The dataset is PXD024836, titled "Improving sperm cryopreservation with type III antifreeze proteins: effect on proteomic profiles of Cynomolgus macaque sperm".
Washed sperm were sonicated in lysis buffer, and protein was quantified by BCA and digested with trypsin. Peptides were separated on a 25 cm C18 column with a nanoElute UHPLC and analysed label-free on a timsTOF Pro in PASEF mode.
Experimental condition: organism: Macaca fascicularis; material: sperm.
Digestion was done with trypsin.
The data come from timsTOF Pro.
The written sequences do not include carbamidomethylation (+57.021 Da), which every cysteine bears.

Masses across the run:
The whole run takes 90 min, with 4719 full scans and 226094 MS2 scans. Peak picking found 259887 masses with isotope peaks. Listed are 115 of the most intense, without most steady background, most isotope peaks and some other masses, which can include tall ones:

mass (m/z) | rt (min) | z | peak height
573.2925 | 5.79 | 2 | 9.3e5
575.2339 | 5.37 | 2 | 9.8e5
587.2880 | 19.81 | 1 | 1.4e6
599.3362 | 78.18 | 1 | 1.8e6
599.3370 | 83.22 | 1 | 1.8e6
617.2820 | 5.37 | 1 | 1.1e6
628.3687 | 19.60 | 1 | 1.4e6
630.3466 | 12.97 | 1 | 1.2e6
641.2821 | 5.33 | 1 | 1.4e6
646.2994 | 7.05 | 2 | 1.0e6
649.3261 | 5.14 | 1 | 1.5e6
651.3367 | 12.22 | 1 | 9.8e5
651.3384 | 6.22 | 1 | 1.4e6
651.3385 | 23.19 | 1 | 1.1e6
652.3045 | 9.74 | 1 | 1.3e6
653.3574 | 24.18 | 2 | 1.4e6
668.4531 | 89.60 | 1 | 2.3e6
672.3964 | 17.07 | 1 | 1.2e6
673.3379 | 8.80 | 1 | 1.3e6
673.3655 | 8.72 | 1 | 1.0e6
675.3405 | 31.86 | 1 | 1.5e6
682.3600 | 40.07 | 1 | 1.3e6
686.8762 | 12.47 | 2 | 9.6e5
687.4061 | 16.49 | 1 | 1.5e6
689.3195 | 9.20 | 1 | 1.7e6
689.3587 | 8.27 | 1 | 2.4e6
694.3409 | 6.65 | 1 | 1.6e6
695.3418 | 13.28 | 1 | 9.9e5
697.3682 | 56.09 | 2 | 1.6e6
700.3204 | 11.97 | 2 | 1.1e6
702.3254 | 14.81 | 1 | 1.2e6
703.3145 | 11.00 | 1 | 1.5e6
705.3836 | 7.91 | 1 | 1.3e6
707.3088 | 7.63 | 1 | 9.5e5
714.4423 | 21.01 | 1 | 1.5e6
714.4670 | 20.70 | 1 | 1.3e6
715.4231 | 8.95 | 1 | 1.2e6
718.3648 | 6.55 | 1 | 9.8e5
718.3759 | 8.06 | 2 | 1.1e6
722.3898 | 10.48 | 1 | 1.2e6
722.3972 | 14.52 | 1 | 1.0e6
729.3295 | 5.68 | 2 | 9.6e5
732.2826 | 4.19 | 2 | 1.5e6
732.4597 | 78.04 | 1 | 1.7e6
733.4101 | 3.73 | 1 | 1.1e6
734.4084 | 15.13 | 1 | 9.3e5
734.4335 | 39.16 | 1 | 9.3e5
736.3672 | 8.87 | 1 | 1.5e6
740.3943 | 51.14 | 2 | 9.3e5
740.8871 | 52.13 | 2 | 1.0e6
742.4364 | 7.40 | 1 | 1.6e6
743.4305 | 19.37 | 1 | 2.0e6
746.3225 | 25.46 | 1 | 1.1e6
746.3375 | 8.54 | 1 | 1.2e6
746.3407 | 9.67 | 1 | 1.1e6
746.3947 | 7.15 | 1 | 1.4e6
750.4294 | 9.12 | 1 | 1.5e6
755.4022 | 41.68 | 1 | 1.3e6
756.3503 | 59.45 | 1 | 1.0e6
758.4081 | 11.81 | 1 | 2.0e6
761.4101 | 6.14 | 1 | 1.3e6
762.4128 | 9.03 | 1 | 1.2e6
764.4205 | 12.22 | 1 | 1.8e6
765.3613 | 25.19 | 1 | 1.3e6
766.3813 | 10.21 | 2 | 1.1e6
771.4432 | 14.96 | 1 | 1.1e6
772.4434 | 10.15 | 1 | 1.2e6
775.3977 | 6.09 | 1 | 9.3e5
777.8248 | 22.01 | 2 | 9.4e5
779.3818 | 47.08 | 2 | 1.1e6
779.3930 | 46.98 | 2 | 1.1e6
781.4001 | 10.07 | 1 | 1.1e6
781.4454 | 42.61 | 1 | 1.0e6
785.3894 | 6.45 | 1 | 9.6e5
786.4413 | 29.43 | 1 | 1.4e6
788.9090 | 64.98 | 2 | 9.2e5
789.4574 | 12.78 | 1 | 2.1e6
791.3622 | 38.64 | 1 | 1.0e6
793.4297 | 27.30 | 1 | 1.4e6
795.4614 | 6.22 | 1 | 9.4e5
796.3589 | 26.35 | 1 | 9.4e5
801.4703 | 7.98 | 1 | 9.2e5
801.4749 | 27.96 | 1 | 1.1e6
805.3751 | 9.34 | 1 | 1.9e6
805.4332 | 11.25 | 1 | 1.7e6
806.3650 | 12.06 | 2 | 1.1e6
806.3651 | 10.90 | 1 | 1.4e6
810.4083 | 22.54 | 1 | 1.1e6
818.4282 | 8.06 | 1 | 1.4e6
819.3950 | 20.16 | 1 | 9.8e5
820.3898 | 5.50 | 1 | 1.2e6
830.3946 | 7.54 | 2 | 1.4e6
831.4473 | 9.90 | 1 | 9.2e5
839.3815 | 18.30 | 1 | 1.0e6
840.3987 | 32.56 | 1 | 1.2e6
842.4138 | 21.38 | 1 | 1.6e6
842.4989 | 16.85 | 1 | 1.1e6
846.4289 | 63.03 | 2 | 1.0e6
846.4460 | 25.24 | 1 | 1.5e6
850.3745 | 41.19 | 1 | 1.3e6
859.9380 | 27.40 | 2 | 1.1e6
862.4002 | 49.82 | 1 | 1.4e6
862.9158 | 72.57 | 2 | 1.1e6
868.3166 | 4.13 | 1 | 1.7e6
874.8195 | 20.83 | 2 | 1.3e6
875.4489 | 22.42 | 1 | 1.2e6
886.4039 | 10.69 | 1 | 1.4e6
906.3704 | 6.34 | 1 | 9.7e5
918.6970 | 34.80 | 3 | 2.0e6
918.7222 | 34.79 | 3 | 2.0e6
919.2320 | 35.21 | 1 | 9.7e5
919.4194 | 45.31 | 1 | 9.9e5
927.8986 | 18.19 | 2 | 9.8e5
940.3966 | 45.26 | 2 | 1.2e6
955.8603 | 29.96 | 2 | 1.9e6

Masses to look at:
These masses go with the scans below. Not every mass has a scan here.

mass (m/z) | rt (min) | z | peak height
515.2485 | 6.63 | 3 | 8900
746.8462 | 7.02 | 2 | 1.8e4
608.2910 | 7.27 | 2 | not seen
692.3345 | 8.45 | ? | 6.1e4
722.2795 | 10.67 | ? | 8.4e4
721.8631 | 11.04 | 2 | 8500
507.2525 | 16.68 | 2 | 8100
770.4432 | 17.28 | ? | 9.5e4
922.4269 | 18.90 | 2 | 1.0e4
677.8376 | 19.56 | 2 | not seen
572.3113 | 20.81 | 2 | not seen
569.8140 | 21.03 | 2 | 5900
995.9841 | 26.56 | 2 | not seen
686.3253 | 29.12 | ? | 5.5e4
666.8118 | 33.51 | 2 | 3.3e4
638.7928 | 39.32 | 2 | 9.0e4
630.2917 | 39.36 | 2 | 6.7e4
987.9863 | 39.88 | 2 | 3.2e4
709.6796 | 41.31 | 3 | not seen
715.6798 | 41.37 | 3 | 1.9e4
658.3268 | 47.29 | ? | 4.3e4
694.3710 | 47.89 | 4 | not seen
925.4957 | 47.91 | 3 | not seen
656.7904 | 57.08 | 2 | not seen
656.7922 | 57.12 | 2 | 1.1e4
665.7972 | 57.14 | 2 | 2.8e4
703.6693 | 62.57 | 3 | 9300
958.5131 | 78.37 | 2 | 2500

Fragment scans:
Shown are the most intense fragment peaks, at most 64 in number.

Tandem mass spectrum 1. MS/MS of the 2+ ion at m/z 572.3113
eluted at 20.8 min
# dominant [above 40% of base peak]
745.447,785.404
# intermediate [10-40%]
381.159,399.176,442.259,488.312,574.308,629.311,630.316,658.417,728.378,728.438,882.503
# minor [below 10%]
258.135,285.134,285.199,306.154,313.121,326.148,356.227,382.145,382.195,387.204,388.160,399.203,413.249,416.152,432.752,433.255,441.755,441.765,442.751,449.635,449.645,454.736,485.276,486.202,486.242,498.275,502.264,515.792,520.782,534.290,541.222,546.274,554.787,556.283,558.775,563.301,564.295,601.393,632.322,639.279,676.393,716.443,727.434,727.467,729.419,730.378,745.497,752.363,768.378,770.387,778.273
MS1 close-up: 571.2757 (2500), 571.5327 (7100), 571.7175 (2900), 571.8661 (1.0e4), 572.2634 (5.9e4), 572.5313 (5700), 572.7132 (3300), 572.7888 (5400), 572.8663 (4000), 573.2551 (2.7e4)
Likeliest peptide: NFHSGLLLSR
Conf.: near certain, 99%
Runners-up: none close
Annotation:
381.159: b3-18
382.145: b3-17
399.176: b3
432.752: y8-18(2+)
441.755: y8(2+)
486.202: b4
488.312: y4
563.301: prec-18(2+)
601.393: y5
639.279: b6-17
658.417: y6
727.434: y7-18
745.447: y7
752.363: b7-17
882.503: y8

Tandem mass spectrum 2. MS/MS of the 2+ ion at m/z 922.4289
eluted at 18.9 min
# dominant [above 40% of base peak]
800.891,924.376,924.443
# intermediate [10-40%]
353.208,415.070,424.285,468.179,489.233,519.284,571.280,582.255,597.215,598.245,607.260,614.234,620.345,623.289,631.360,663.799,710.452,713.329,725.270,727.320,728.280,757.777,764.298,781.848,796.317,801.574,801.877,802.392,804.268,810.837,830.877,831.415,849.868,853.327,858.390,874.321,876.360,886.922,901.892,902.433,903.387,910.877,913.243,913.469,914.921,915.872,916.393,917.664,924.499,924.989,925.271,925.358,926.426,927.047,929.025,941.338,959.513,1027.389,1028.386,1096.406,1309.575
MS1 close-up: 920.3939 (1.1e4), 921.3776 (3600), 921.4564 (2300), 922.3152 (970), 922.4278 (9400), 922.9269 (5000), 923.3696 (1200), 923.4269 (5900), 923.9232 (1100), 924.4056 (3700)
Likeliest peptide: AGDSHEQASGSSVLELEK
Conf.: likely, 75%
Runners-up: none close
Annotation:
468.179: b5
597.215: b6
598.245: b13-18(2+)
607.260: b13(2+)
631.360: y5
663.799: b14(2+)
725.270: b7
796.317: b8
800.891: y15(2+)
858.390: y16(2+)
886.922: y17(2+)
1027.389: b11
1028.386: b11+i
1096.406: b12-18
1309.575: b14-17

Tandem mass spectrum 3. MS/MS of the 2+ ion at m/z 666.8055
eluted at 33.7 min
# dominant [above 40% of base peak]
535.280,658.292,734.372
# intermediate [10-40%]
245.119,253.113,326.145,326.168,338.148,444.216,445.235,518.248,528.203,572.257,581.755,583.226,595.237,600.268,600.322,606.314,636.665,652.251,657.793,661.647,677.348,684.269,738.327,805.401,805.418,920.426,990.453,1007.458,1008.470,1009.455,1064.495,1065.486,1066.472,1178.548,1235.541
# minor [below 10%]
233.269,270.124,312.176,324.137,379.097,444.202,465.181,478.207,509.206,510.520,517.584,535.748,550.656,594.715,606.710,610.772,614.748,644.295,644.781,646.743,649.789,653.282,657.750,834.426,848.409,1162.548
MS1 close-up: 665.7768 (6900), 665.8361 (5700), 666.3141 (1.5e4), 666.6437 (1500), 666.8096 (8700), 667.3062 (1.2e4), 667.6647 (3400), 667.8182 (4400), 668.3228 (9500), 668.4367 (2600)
Likeliest peptide: PGNGSDAGAASTTAR
Conf.: near certain, 99%
Runners-up: none close
Annotation:
326.145: b4
518.248: y5-17
528.203: b6
535.280: y5
606.314: y6
657.793: prec-18(2+)
658.292: prec-17(2+)
677.348: y7
734.372: y8
805.418: y9
920.426: y10
990.453: y11-17
1007.458: y11
1064.495: y12
1178.548: y13
1235.541: y14

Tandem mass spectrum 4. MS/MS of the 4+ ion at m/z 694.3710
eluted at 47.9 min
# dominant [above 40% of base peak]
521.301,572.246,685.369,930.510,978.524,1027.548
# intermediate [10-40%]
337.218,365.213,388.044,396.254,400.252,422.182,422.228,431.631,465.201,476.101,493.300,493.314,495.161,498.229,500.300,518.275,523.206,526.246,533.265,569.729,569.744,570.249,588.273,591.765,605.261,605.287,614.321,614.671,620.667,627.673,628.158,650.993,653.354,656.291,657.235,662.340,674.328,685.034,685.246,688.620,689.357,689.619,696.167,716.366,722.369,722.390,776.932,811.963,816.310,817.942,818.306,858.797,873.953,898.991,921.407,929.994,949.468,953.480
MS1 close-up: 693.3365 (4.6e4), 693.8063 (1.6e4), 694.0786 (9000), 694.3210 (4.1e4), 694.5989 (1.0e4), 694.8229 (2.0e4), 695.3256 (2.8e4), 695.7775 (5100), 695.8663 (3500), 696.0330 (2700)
Likeliest peptide: SNPPGLGVPPPQTLQLHSVTHVIEEK
Conf.: toss-up, 60%
Runners-up: none close
Annotation:
518.275: y4
685.034: y18(3+)
685.369: y18(3+)+i
722.369: b8
929.994: y16(2+)
978.524: y17(2+)

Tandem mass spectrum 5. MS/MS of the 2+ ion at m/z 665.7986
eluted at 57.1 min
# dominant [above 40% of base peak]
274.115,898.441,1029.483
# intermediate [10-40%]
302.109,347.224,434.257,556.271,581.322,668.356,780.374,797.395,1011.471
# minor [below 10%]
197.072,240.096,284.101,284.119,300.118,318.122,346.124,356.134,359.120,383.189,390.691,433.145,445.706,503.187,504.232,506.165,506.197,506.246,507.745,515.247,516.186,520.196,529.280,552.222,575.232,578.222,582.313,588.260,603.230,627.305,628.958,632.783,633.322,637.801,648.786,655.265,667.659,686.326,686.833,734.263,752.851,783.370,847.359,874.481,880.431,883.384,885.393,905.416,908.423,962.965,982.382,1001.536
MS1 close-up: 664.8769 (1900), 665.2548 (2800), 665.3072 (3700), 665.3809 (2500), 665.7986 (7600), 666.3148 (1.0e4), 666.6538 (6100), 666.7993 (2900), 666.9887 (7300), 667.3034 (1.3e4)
Likeliest peptide: DWMTESFSSLK
Conf.: near certain, 99%
Runners-up: none close
Annotation:
274.115: a2
284.101: b2-18
302.109: b2
318.122: int(WM)
347.224: y3
390.691: y7-17(2+)
433.145: b3
434.257: y4
506.246: y9-18(2+)
515.247: y9(2+)
516.186: b4-18
581.322: y5
668.356: y6
780.374: y7-17
797.395: y7
880.431: y8-18
898.441: y8
1011.471: y9-18
1029.483: y9

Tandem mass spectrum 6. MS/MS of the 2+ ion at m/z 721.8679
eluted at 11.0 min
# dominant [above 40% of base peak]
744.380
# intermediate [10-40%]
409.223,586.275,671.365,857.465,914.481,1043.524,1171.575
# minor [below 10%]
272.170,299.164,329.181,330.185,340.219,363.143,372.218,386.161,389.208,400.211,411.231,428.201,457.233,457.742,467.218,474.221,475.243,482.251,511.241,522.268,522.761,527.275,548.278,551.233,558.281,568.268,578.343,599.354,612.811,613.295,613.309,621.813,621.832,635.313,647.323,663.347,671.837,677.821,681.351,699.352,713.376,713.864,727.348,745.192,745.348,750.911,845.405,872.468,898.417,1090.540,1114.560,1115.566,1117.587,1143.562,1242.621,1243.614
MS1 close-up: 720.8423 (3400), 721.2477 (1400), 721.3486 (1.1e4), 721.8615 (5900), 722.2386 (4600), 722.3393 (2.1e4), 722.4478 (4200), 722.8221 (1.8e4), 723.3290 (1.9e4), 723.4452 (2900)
Likeliest peptide: TNIQELGNRNQR
Conf.: toss-up, 60%
Runners-up: none close
Annotation:
329.181: b3
457.233: b4
558.281: a5
568.268: b5-18
586.275: b5
671.365: y11(2+)
681.351: b6-18
699.352: b6
713.376: prec-17(2+)
727.348: y6-17
744.380: y6
857.465: y7
1114.560: y9

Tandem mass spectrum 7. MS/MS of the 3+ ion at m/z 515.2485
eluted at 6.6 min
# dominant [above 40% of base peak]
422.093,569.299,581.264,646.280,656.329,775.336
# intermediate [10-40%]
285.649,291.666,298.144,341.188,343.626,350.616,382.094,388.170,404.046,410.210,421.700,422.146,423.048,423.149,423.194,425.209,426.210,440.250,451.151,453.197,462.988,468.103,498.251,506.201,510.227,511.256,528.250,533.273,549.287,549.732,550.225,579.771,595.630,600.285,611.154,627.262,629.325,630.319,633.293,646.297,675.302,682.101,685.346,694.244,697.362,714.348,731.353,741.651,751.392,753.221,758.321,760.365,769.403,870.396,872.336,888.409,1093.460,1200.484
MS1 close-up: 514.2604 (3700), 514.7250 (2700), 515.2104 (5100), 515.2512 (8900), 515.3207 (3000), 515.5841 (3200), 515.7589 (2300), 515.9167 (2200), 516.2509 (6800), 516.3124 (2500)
Likeliest peptide: RKDDMELSDLHGK
Conf.: very likely, 90%
Runners-up: none close
Annotation:
341.188: y3
388.170: b6(2+)
569.299: y5
646.297: b5
656.329: y6
751.392: y7-18
758.321: b6-17
769.403: y7
775.336: b6
870.396: b7-18
888.409: b7

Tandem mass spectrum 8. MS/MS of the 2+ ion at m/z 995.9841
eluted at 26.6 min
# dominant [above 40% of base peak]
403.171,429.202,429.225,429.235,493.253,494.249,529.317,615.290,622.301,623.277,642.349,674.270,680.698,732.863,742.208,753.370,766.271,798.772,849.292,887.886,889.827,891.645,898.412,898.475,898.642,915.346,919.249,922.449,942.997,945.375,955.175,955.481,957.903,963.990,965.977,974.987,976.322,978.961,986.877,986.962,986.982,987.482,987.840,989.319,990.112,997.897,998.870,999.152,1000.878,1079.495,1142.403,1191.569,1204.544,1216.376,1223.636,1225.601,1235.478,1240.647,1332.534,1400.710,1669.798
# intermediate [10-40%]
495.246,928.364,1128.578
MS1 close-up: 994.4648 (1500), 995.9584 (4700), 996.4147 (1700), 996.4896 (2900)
Likeliest peptide: VTDLVNQQQTLEEK(+43.01)M(+15.99)R
Conf.: long shot, 25%
Runners-up: none close
Annotation:
429.235: b4
493.253: y3
622.301: y4
642.349: b6
753.370: b7-17
898.475: b8
986.982: prec-18(2+)
987.482: prec-17(2+)
1204.544: y9-17
1223.636: b11-17
1240.647: b11

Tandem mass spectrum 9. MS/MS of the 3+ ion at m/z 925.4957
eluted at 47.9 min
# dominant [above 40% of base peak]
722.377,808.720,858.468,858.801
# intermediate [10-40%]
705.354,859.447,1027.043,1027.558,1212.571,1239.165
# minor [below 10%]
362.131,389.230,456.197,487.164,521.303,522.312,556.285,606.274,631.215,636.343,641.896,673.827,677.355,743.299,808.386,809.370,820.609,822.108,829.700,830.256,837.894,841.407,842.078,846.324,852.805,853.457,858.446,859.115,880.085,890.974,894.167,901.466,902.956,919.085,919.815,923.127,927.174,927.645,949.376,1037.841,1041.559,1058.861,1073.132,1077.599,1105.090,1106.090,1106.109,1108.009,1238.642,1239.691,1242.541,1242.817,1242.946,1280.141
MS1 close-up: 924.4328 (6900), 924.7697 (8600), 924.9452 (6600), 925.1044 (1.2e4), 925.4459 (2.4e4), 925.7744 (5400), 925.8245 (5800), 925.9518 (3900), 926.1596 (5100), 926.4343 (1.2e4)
Likeliest peptide: SNPPGLGVPPPQTLQLHSVTHVIEEK
Conf.: toss-up, 60%
Runners-up: none close
Annotation:
705.354: b8-17
722.377: b8
858.468: b17-18(2+)
919.815: prec-17(3+)
1027.043: y18(2+)
1041.559: y9
1105.090: y20(2+)

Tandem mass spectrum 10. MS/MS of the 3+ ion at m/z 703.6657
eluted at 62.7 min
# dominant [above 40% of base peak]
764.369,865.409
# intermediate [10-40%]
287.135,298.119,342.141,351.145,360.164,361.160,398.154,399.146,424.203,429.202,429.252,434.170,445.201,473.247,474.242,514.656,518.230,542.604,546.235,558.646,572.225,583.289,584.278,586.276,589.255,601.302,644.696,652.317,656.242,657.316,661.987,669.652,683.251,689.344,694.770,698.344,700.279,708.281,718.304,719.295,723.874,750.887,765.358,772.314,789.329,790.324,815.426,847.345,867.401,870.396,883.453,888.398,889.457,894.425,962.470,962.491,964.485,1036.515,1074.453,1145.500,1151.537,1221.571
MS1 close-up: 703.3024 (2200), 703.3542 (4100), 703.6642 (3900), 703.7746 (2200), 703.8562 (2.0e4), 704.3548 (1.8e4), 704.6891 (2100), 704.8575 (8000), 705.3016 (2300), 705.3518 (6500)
Likeliest peptide: unknown

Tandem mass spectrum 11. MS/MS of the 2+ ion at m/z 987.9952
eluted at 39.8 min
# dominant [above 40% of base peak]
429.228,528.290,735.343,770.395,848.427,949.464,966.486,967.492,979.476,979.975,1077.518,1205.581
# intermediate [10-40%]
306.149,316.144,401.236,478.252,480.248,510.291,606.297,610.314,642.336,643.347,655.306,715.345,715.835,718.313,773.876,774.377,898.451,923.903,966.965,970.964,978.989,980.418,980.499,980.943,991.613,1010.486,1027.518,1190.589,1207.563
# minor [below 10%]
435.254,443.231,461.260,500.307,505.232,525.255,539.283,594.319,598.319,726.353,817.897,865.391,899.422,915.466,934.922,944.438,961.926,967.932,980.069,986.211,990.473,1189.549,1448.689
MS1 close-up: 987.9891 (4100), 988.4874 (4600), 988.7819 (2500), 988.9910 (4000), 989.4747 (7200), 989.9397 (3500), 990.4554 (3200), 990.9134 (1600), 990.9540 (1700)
Likeliest peptide: VTDLVNQQQTLEEK(+43.01)MR
Conf.: very likely, 90%
Runners-up: none close
Annotation:
316.144: b3
401.236: a4
429.228: b4
510.291: b5-18
528.290: b5
606.297: y4
642.336: b6
715.345: y11-18(2+)
715.835: y11-17(2+)
718.313: y5-17
735.343: y5
770.395: b7
773.876: y12(2+)
774.377: y12(2+)+i
848.427: y6
898.451: b8
949.464: y7
978.989: prec-18(2+)
979.476: prec-17(2+)
979.975: prec-17(2+)+i
1077.518: y8
1205.581: y9

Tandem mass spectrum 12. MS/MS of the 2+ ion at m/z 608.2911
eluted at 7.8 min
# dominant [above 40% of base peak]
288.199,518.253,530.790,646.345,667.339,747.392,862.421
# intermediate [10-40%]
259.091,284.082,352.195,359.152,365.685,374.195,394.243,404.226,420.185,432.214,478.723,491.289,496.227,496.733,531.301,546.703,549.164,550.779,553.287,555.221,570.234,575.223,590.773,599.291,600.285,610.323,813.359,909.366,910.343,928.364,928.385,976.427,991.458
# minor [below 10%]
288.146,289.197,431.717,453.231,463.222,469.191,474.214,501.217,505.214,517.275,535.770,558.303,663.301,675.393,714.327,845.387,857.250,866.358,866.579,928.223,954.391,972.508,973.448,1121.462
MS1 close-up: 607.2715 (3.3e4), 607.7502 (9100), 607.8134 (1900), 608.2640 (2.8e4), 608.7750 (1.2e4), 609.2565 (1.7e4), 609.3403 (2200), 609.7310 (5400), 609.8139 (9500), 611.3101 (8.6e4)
Likeliest peptide: (-18.01)-ELEDTKDDLR
Conf.: likely, 70%
Runners-up: none close
Annotation:
288.199: y2
359.152: int(KDD)
365.685: y6-17(2+)
374.195: y6(2+)
431.717: y7(2+)
469.191: b4
474.214: int(EDTK)
496.227: y8(2+)
501.217: y4-17
518.253: y4
570.234: b5
599.291: prec-18(2+)
646.345: y5
747.392: y6
813.359: b7
845.387: y7-17
862.421: y7
928.385: b8
973.448: y8-18
991.458: y8

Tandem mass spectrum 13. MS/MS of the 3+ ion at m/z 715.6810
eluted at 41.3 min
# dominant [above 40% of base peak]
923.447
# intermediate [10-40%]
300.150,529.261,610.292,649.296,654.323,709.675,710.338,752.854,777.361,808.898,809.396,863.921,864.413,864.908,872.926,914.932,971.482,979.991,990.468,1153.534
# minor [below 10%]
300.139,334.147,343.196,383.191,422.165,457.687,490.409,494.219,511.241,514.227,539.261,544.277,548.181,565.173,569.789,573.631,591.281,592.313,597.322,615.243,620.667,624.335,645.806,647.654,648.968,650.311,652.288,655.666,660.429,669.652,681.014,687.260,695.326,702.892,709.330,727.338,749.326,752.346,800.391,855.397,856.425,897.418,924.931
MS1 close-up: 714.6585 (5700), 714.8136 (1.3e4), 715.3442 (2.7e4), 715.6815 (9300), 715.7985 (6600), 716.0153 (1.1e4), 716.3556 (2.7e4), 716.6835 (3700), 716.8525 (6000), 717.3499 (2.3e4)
Likeliest peptide: DALTQINVHYGGVQNLCSR
Conf.: near certain, 99%
Runners-up: none close
Annotation:
300.150: b3
343.196: int(LTQ)
383.191: b4-18
511.241: b5-18
529.261: b5
624.335: b6-18
645.806: y11(2+)
649.296: y5
695.326: y12(2+)
709.675: prec-18(3+)
752.346: y13(2+)
777.361: y6
800.391: y14-17(2+)
808.898: y14(2+)
809.396: y14(2+)+i
863.921: y15-18(2+)
864.413: y15-17(2+)
864.908: y15-17(2+)+i
872.926: y15(2+)
914.932: y16-17(2+)
923.447: y16(2+)
971.482: y17-17(2+)
979.991: y17(2+)
990.468: y9
1153.534: y10

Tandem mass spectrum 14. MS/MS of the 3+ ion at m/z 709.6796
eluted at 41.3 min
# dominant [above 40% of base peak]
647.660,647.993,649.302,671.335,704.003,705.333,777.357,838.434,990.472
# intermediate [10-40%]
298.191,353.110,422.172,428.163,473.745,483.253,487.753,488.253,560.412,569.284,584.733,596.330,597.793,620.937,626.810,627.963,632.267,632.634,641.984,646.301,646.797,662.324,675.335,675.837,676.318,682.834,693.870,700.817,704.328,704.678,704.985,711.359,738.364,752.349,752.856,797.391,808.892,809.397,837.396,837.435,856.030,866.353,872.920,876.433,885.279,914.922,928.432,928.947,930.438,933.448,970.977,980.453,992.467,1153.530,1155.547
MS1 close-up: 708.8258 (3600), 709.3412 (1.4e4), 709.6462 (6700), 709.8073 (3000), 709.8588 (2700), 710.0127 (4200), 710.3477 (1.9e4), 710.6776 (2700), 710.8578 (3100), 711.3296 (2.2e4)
Against scan 13, this peptide measures about 18.00 Da lighter. Recurring here: that scan's y5, y6, y9, y10, y13(2+), y14(2+) and y15(2+). Shifted by that mass, divided by the ion's charge: that scan's y17(2+) to 970.977.
Likeliest peptide: DALT(-18.01)QINVHYGGVQNLCSR
Conf.: likely, 70%
Runners-up: D(-18.01)ALTQINVHYGGVQNLCSR, long shot, 15%
Same sequence; the site is what is uncertain.
Annotation (best match):
422.172: y3
487.753: b9(2+)
488.253: b9(2+)+i
569.284: b10(2+)
597.793: b11(2+)
632.267: y5-17
647.660: y17(3+)
647.993: y17(3+)+i
649.302: y5
671.335: y18(3+)
675.837: b13(2+)
704.003: prec-17(3+)
738.364: b7
752.349: y13(2+)
752.856: y13(2+)+i
777.357: y6
808.892: y14(2+)
809.397: y14(2+)+i
837.435: b8
872.920: y15(2+)
876.433: y7
933.448: y8
970.977: y17(2+)
990.472: y9
1153.530: y10

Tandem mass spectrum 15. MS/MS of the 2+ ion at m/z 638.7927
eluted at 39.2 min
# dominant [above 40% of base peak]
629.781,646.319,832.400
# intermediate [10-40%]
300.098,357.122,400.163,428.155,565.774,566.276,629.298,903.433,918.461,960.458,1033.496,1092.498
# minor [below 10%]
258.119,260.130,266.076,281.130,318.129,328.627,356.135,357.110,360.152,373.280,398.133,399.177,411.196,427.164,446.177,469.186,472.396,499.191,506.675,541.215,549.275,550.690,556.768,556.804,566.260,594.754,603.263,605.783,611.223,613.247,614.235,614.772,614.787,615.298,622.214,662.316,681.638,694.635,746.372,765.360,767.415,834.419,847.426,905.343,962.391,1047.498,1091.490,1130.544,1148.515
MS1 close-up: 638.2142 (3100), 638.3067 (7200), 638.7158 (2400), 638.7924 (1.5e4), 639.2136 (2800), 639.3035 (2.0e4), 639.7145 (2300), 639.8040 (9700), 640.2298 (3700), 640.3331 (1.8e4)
Likeliest peptide: QGMGAWPTWSR
Conf.: near certain, 99%
Runners-up: none close
Annotation:
258.119: int(AW)
300.098: b3-17
356.135: b4-18
357.122: b4-17
427.164: b5-18
428.155: b5-17
446.177: int(MGAW)
549.275: y4
613.247: b6-18
614.235: b6-17
629.298: y5-17
629.781: prec-18(2+)
646.319: y5
832.400: y6
903.433: y7
960.458: y8
1091.490: y9
1148.515: y10
Probably mixed in: FPDATEDELLK, 2+, precursor 639.31. Ions: b3 360.152, y7 847.426, b8 905.343, y8 918.461, y9 1033.496, y10 1130.544

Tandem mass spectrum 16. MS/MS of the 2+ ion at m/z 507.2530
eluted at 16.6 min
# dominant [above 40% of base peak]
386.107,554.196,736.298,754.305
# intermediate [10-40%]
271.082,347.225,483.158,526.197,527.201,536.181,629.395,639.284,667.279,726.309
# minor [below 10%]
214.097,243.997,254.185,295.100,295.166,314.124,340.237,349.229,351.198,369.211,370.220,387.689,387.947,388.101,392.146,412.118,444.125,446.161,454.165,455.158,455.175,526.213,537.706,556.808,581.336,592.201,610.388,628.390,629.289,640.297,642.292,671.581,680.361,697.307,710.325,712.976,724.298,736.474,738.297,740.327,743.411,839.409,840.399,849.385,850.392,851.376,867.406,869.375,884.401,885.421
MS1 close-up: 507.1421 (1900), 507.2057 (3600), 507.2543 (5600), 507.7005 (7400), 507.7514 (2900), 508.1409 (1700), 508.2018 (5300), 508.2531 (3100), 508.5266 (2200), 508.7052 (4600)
Likeliest peptide: QCD(-18.01)PALSLK
Conf.: long shot, 30%
Runners-up: none close
Annotation:
271.082: b2-18
347.225: y3
369.211: int(PALS)
386.107: b3
483.158: b4
536.181: b5-18
554.196: b5
610.388: y6-18
628.390: y6
639.284: a6
667.279: b6
736.298: b7-18
754.305: b7
849.385: b8-18

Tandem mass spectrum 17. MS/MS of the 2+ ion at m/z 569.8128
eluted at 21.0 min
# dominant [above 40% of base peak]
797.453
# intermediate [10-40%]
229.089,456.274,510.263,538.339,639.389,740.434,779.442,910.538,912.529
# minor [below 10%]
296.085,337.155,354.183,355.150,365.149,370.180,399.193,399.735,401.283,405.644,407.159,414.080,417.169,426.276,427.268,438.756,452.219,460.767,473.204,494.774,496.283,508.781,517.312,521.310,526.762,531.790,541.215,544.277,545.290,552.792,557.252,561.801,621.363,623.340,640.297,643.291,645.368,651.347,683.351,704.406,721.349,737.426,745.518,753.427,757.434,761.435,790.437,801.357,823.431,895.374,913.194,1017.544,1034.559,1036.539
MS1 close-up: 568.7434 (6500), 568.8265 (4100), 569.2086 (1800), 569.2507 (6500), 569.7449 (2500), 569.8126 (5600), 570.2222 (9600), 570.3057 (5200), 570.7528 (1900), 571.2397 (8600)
Likeliest peptide: NNLGTTHLLR
Conf.: near certain, 99%
Runners-up: none close
Annotation:
229.089: b2
399.193: b4
401.283: y3
521.310: y4-17
538.339: y4
639.389: y5
740.434: y6
779.442: y7-18
797.453: y7
910.538: y8

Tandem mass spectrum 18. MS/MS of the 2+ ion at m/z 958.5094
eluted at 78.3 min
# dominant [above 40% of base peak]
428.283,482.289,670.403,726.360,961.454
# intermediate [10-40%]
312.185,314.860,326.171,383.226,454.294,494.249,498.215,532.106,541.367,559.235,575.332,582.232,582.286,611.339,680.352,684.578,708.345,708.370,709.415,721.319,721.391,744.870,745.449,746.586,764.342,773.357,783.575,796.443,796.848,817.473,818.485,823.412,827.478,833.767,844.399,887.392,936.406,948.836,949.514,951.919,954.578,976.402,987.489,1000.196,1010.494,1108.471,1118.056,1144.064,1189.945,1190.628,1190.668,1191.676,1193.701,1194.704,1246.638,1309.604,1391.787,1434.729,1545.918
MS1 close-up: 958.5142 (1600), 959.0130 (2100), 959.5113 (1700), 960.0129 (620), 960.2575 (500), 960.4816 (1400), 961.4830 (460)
Likeliest peptide: PLTAVEDPYLFELPALK
Conf.: near certain, 99%
Runners-up: none close
Annotation:
312.185: b3
383.226: b4
428.283: y4
482.289: b5
541.367: y5
611.339: b6
670.403: y6
708.345: b7-18
726.360: b7
817.473: y7
823.412: b8
949.514: prec-18(2+)
1190.668: y10
1191.676: y10+i
1246.638: b11
1434.729: y12

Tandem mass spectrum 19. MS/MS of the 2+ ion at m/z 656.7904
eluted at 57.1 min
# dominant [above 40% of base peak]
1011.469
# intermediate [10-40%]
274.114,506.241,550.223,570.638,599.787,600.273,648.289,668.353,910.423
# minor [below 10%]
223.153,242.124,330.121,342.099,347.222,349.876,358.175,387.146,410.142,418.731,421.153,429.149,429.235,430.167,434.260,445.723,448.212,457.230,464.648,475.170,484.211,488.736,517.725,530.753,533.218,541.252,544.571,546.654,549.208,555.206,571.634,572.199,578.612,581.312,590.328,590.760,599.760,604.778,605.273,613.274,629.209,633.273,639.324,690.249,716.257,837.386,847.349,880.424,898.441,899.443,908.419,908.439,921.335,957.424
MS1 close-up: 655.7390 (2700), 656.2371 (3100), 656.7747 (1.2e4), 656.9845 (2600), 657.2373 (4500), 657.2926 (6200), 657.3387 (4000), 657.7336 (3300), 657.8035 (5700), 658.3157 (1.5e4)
Likeliest peptide: DWMT(-18.01)ESFSSLK
Conf.: toss-up, 45%
Runners-up: DWMTE(-18.01)SFSSLK, long shot, 25%; D(-18.01)WMTESFSSLK, long shot, 10%
Same sequence; the site is what is uncertain.
Annotation (best match):
274.114: a2
347.222: y3
434.260: y4
506.241: y9(2+)
581.312: y5
590.760: y10-17(2+)
648.289: prec-17(2+)
668.353: y6
880.424: y8
1011.469: y9

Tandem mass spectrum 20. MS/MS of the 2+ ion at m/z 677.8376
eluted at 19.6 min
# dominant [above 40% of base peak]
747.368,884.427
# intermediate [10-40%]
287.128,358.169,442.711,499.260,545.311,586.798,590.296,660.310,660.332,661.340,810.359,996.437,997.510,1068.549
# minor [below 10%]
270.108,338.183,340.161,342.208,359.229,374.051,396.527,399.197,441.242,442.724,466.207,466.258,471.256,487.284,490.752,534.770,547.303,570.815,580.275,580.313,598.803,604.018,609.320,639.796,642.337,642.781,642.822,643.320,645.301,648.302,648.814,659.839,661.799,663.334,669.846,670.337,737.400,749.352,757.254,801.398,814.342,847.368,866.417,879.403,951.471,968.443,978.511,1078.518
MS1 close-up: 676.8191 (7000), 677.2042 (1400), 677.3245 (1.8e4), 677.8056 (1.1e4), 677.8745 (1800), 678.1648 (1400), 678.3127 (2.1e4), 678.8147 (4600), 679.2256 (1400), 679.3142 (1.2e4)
Likeliest peptide: ASQALHSDWLAR
Conf.: near certain, 99%
Runners-up: none close
Annotation:
270.108: b3-17
287.128: b3
340.161: b4-18
342.208: y3-17
358.169: b4
442.724: y7(2+)
471.256: b5
490.752: y8-17(2+)
499.260: y8(2+)
534.770: y9(2+)
545.311: y4
590.296: b6-18
598.803: y10(2+)
642.337: y11(2+)
643.320: y5-17
660.332: y5
747.368: y6
810.359: b8
866.417: y7-18
884.427: y7
968.443: a9
996.437: b9
997.510: y8
1068.549: y9

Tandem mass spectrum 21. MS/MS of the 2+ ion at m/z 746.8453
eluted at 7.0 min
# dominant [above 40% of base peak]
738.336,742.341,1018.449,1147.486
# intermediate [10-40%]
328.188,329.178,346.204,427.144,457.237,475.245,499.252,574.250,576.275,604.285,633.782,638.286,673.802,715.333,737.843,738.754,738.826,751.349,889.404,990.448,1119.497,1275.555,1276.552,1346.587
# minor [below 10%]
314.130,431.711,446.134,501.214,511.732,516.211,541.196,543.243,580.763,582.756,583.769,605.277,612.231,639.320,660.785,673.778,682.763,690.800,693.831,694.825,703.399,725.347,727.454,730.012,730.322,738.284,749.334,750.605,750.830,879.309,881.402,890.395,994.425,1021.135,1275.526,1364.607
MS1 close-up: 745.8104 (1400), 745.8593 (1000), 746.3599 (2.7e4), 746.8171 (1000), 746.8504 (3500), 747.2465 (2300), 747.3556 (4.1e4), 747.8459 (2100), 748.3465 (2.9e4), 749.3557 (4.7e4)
Likeliest peptide: LNDRNEFEEQAK
Conf.: near certain, 99%
Runners-up: none close
Annotation:
329.178: y3-17
346.204: y3
457.237: y4-18
475.245: y4
499.252: b4
501.214: b8-17(2+)
574.250: b9(2+)
604.285: y5
638.286: b10(2+)
673.802: b11(2+)
737.843: prec-18(2+)
738.336: prec-17(2+)
742.341: b6
751.349: y6
889.404: b7
990.448: a8
994.425: y8
1018.449: b8
1119.497: a9
1147.486: b9
1275.555: b10
1276.552: b10+i
1346.587: b11

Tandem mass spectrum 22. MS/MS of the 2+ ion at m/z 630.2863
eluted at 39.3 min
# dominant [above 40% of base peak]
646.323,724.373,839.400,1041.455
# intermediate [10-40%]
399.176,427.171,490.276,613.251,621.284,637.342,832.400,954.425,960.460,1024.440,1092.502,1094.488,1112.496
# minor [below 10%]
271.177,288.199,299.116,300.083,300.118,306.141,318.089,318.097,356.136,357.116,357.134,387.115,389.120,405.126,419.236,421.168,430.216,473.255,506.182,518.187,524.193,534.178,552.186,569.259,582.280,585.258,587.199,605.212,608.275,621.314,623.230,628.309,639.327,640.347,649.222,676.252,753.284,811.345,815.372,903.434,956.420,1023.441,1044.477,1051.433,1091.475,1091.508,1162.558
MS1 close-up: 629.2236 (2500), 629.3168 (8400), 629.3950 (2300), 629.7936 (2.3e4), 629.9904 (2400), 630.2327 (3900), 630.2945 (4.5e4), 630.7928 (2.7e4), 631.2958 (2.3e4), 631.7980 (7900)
Against scan 15, this peptide measures about 17.01 Da lighter. The peaks in common include that scan's y5, y6, y7, y8 and y9.
Likeliest peptide: (-17.03)-QGMGAWPTWSR
Conf.: very likely, 90%
Runners-up: none close
Annotation:
357.116: b4
430.216: y3-18
621.284: prec-18(2+)
628.309: y5-18
646.323: y5
815.372: y6-17
832.400: y6
903.434: y7
960.460: y8
1091.508: y9

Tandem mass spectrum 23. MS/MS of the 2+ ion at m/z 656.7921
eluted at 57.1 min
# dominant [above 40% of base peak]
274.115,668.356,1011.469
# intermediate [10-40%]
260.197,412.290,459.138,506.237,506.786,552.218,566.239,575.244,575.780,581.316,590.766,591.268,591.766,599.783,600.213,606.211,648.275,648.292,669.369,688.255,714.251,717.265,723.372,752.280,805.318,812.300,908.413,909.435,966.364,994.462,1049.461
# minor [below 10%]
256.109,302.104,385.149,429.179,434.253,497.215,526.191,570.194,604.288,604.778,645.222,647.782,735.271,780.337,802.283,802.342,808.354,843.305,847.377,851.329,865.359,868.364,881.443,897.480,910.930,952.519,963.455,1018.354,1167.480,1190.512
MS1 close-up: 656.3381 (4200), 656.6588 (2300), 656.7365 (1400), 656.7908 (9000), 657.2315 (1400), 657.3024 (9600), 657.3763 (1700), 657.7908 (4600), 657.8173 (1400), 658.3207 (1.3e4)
Against scan 5, this peptide measures about 18.01 Da lighter. Shared peaks include scan 5's b2, y4, y5 and y6. Shifted by that mass, divided by the ion's charge: scan 5's y9 to 1011.469, y9(2+) to 506.237.
Likeliest peptide: DWMT(-18.01)ESFSSLK
Conf.: toss-up, 55%
Runners-up: DWMTE(-18.01)SFSSLK, long shot, 30%
Same sequence; the site is what is uncertain.
Annotation (best match):
260.197: y2
274.115: a2
302.104: b2
434.253: y4
506.237: y9(2+)
581.316: y5
590.766: y10-17(2+)
645.222: b5
647.782: prec-18(2+)
648.292: prec-17(2+)
668.356: y6
714.251: b6-18
966.364: b8
994.462: y9-17
1011.469: y9

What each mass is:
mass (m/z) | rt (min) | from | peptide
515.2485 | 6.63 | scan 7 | RKDDMELSDLHGK
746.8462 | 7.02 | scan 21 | LNDRNEFEEQAK
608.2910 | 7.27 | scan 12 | (-18.01)-ELEDTKDDLR (uncertain)
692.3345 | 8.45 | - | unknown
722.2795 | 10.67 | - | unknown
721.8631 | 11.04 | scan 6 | TNIQELGNRNQR (uncertain)
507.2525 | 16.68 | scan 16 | QCD(-18.01)PALSLK (only a guess)
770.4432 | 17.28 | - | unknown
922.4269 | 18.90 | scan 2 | AGDSHEQASGSSVLELEK (uncertain)
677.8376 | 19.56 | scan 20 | ASQALHSDWLAR
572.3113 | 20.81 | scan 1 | NFHSGLLLSR
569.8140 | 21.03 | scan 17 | NNLGTTHLLR
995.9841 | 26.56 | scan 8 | VTDLVNQQQTLEEK(+43.01)M(+15.99)R (only a guess)
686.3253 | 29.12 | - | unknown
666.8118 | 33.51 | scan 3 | PGNGSDAGAASTTAR
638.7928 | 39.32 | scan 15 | QGMGAWPTWSR
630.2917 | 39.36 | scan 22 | (-17.03)-QGMGAWPTWSR
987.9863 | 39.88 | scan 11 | VTDLVNQQQTLEEK(+43.01)MR
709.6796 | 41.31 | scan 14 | DALT(-18.01)QINVHYGGVQNLCSR (site uncertain)
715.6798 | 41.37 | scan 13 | DALTQINVHYGGVQNLCSR
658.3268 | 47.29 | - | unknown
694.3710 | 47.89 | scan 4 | SNPPGLGVPPPQTLQLHSVTHVIEEK (uncertain)
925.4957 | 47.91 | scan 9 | SNPPGLGVPPPQTLQLHSVTHVIEEK (uncertain)
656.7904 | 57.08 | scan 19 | DWMT(-18.01)ESFSSLK (only a guess)
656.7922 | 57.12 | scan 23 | DWMT(-18.01)ESFSSLK (site uncertain)
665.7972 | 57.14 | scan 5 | DWMTESFSSLK
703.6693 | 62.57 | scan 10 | unknown
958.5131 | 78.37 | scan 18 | PLTAVEDPYLFELPALK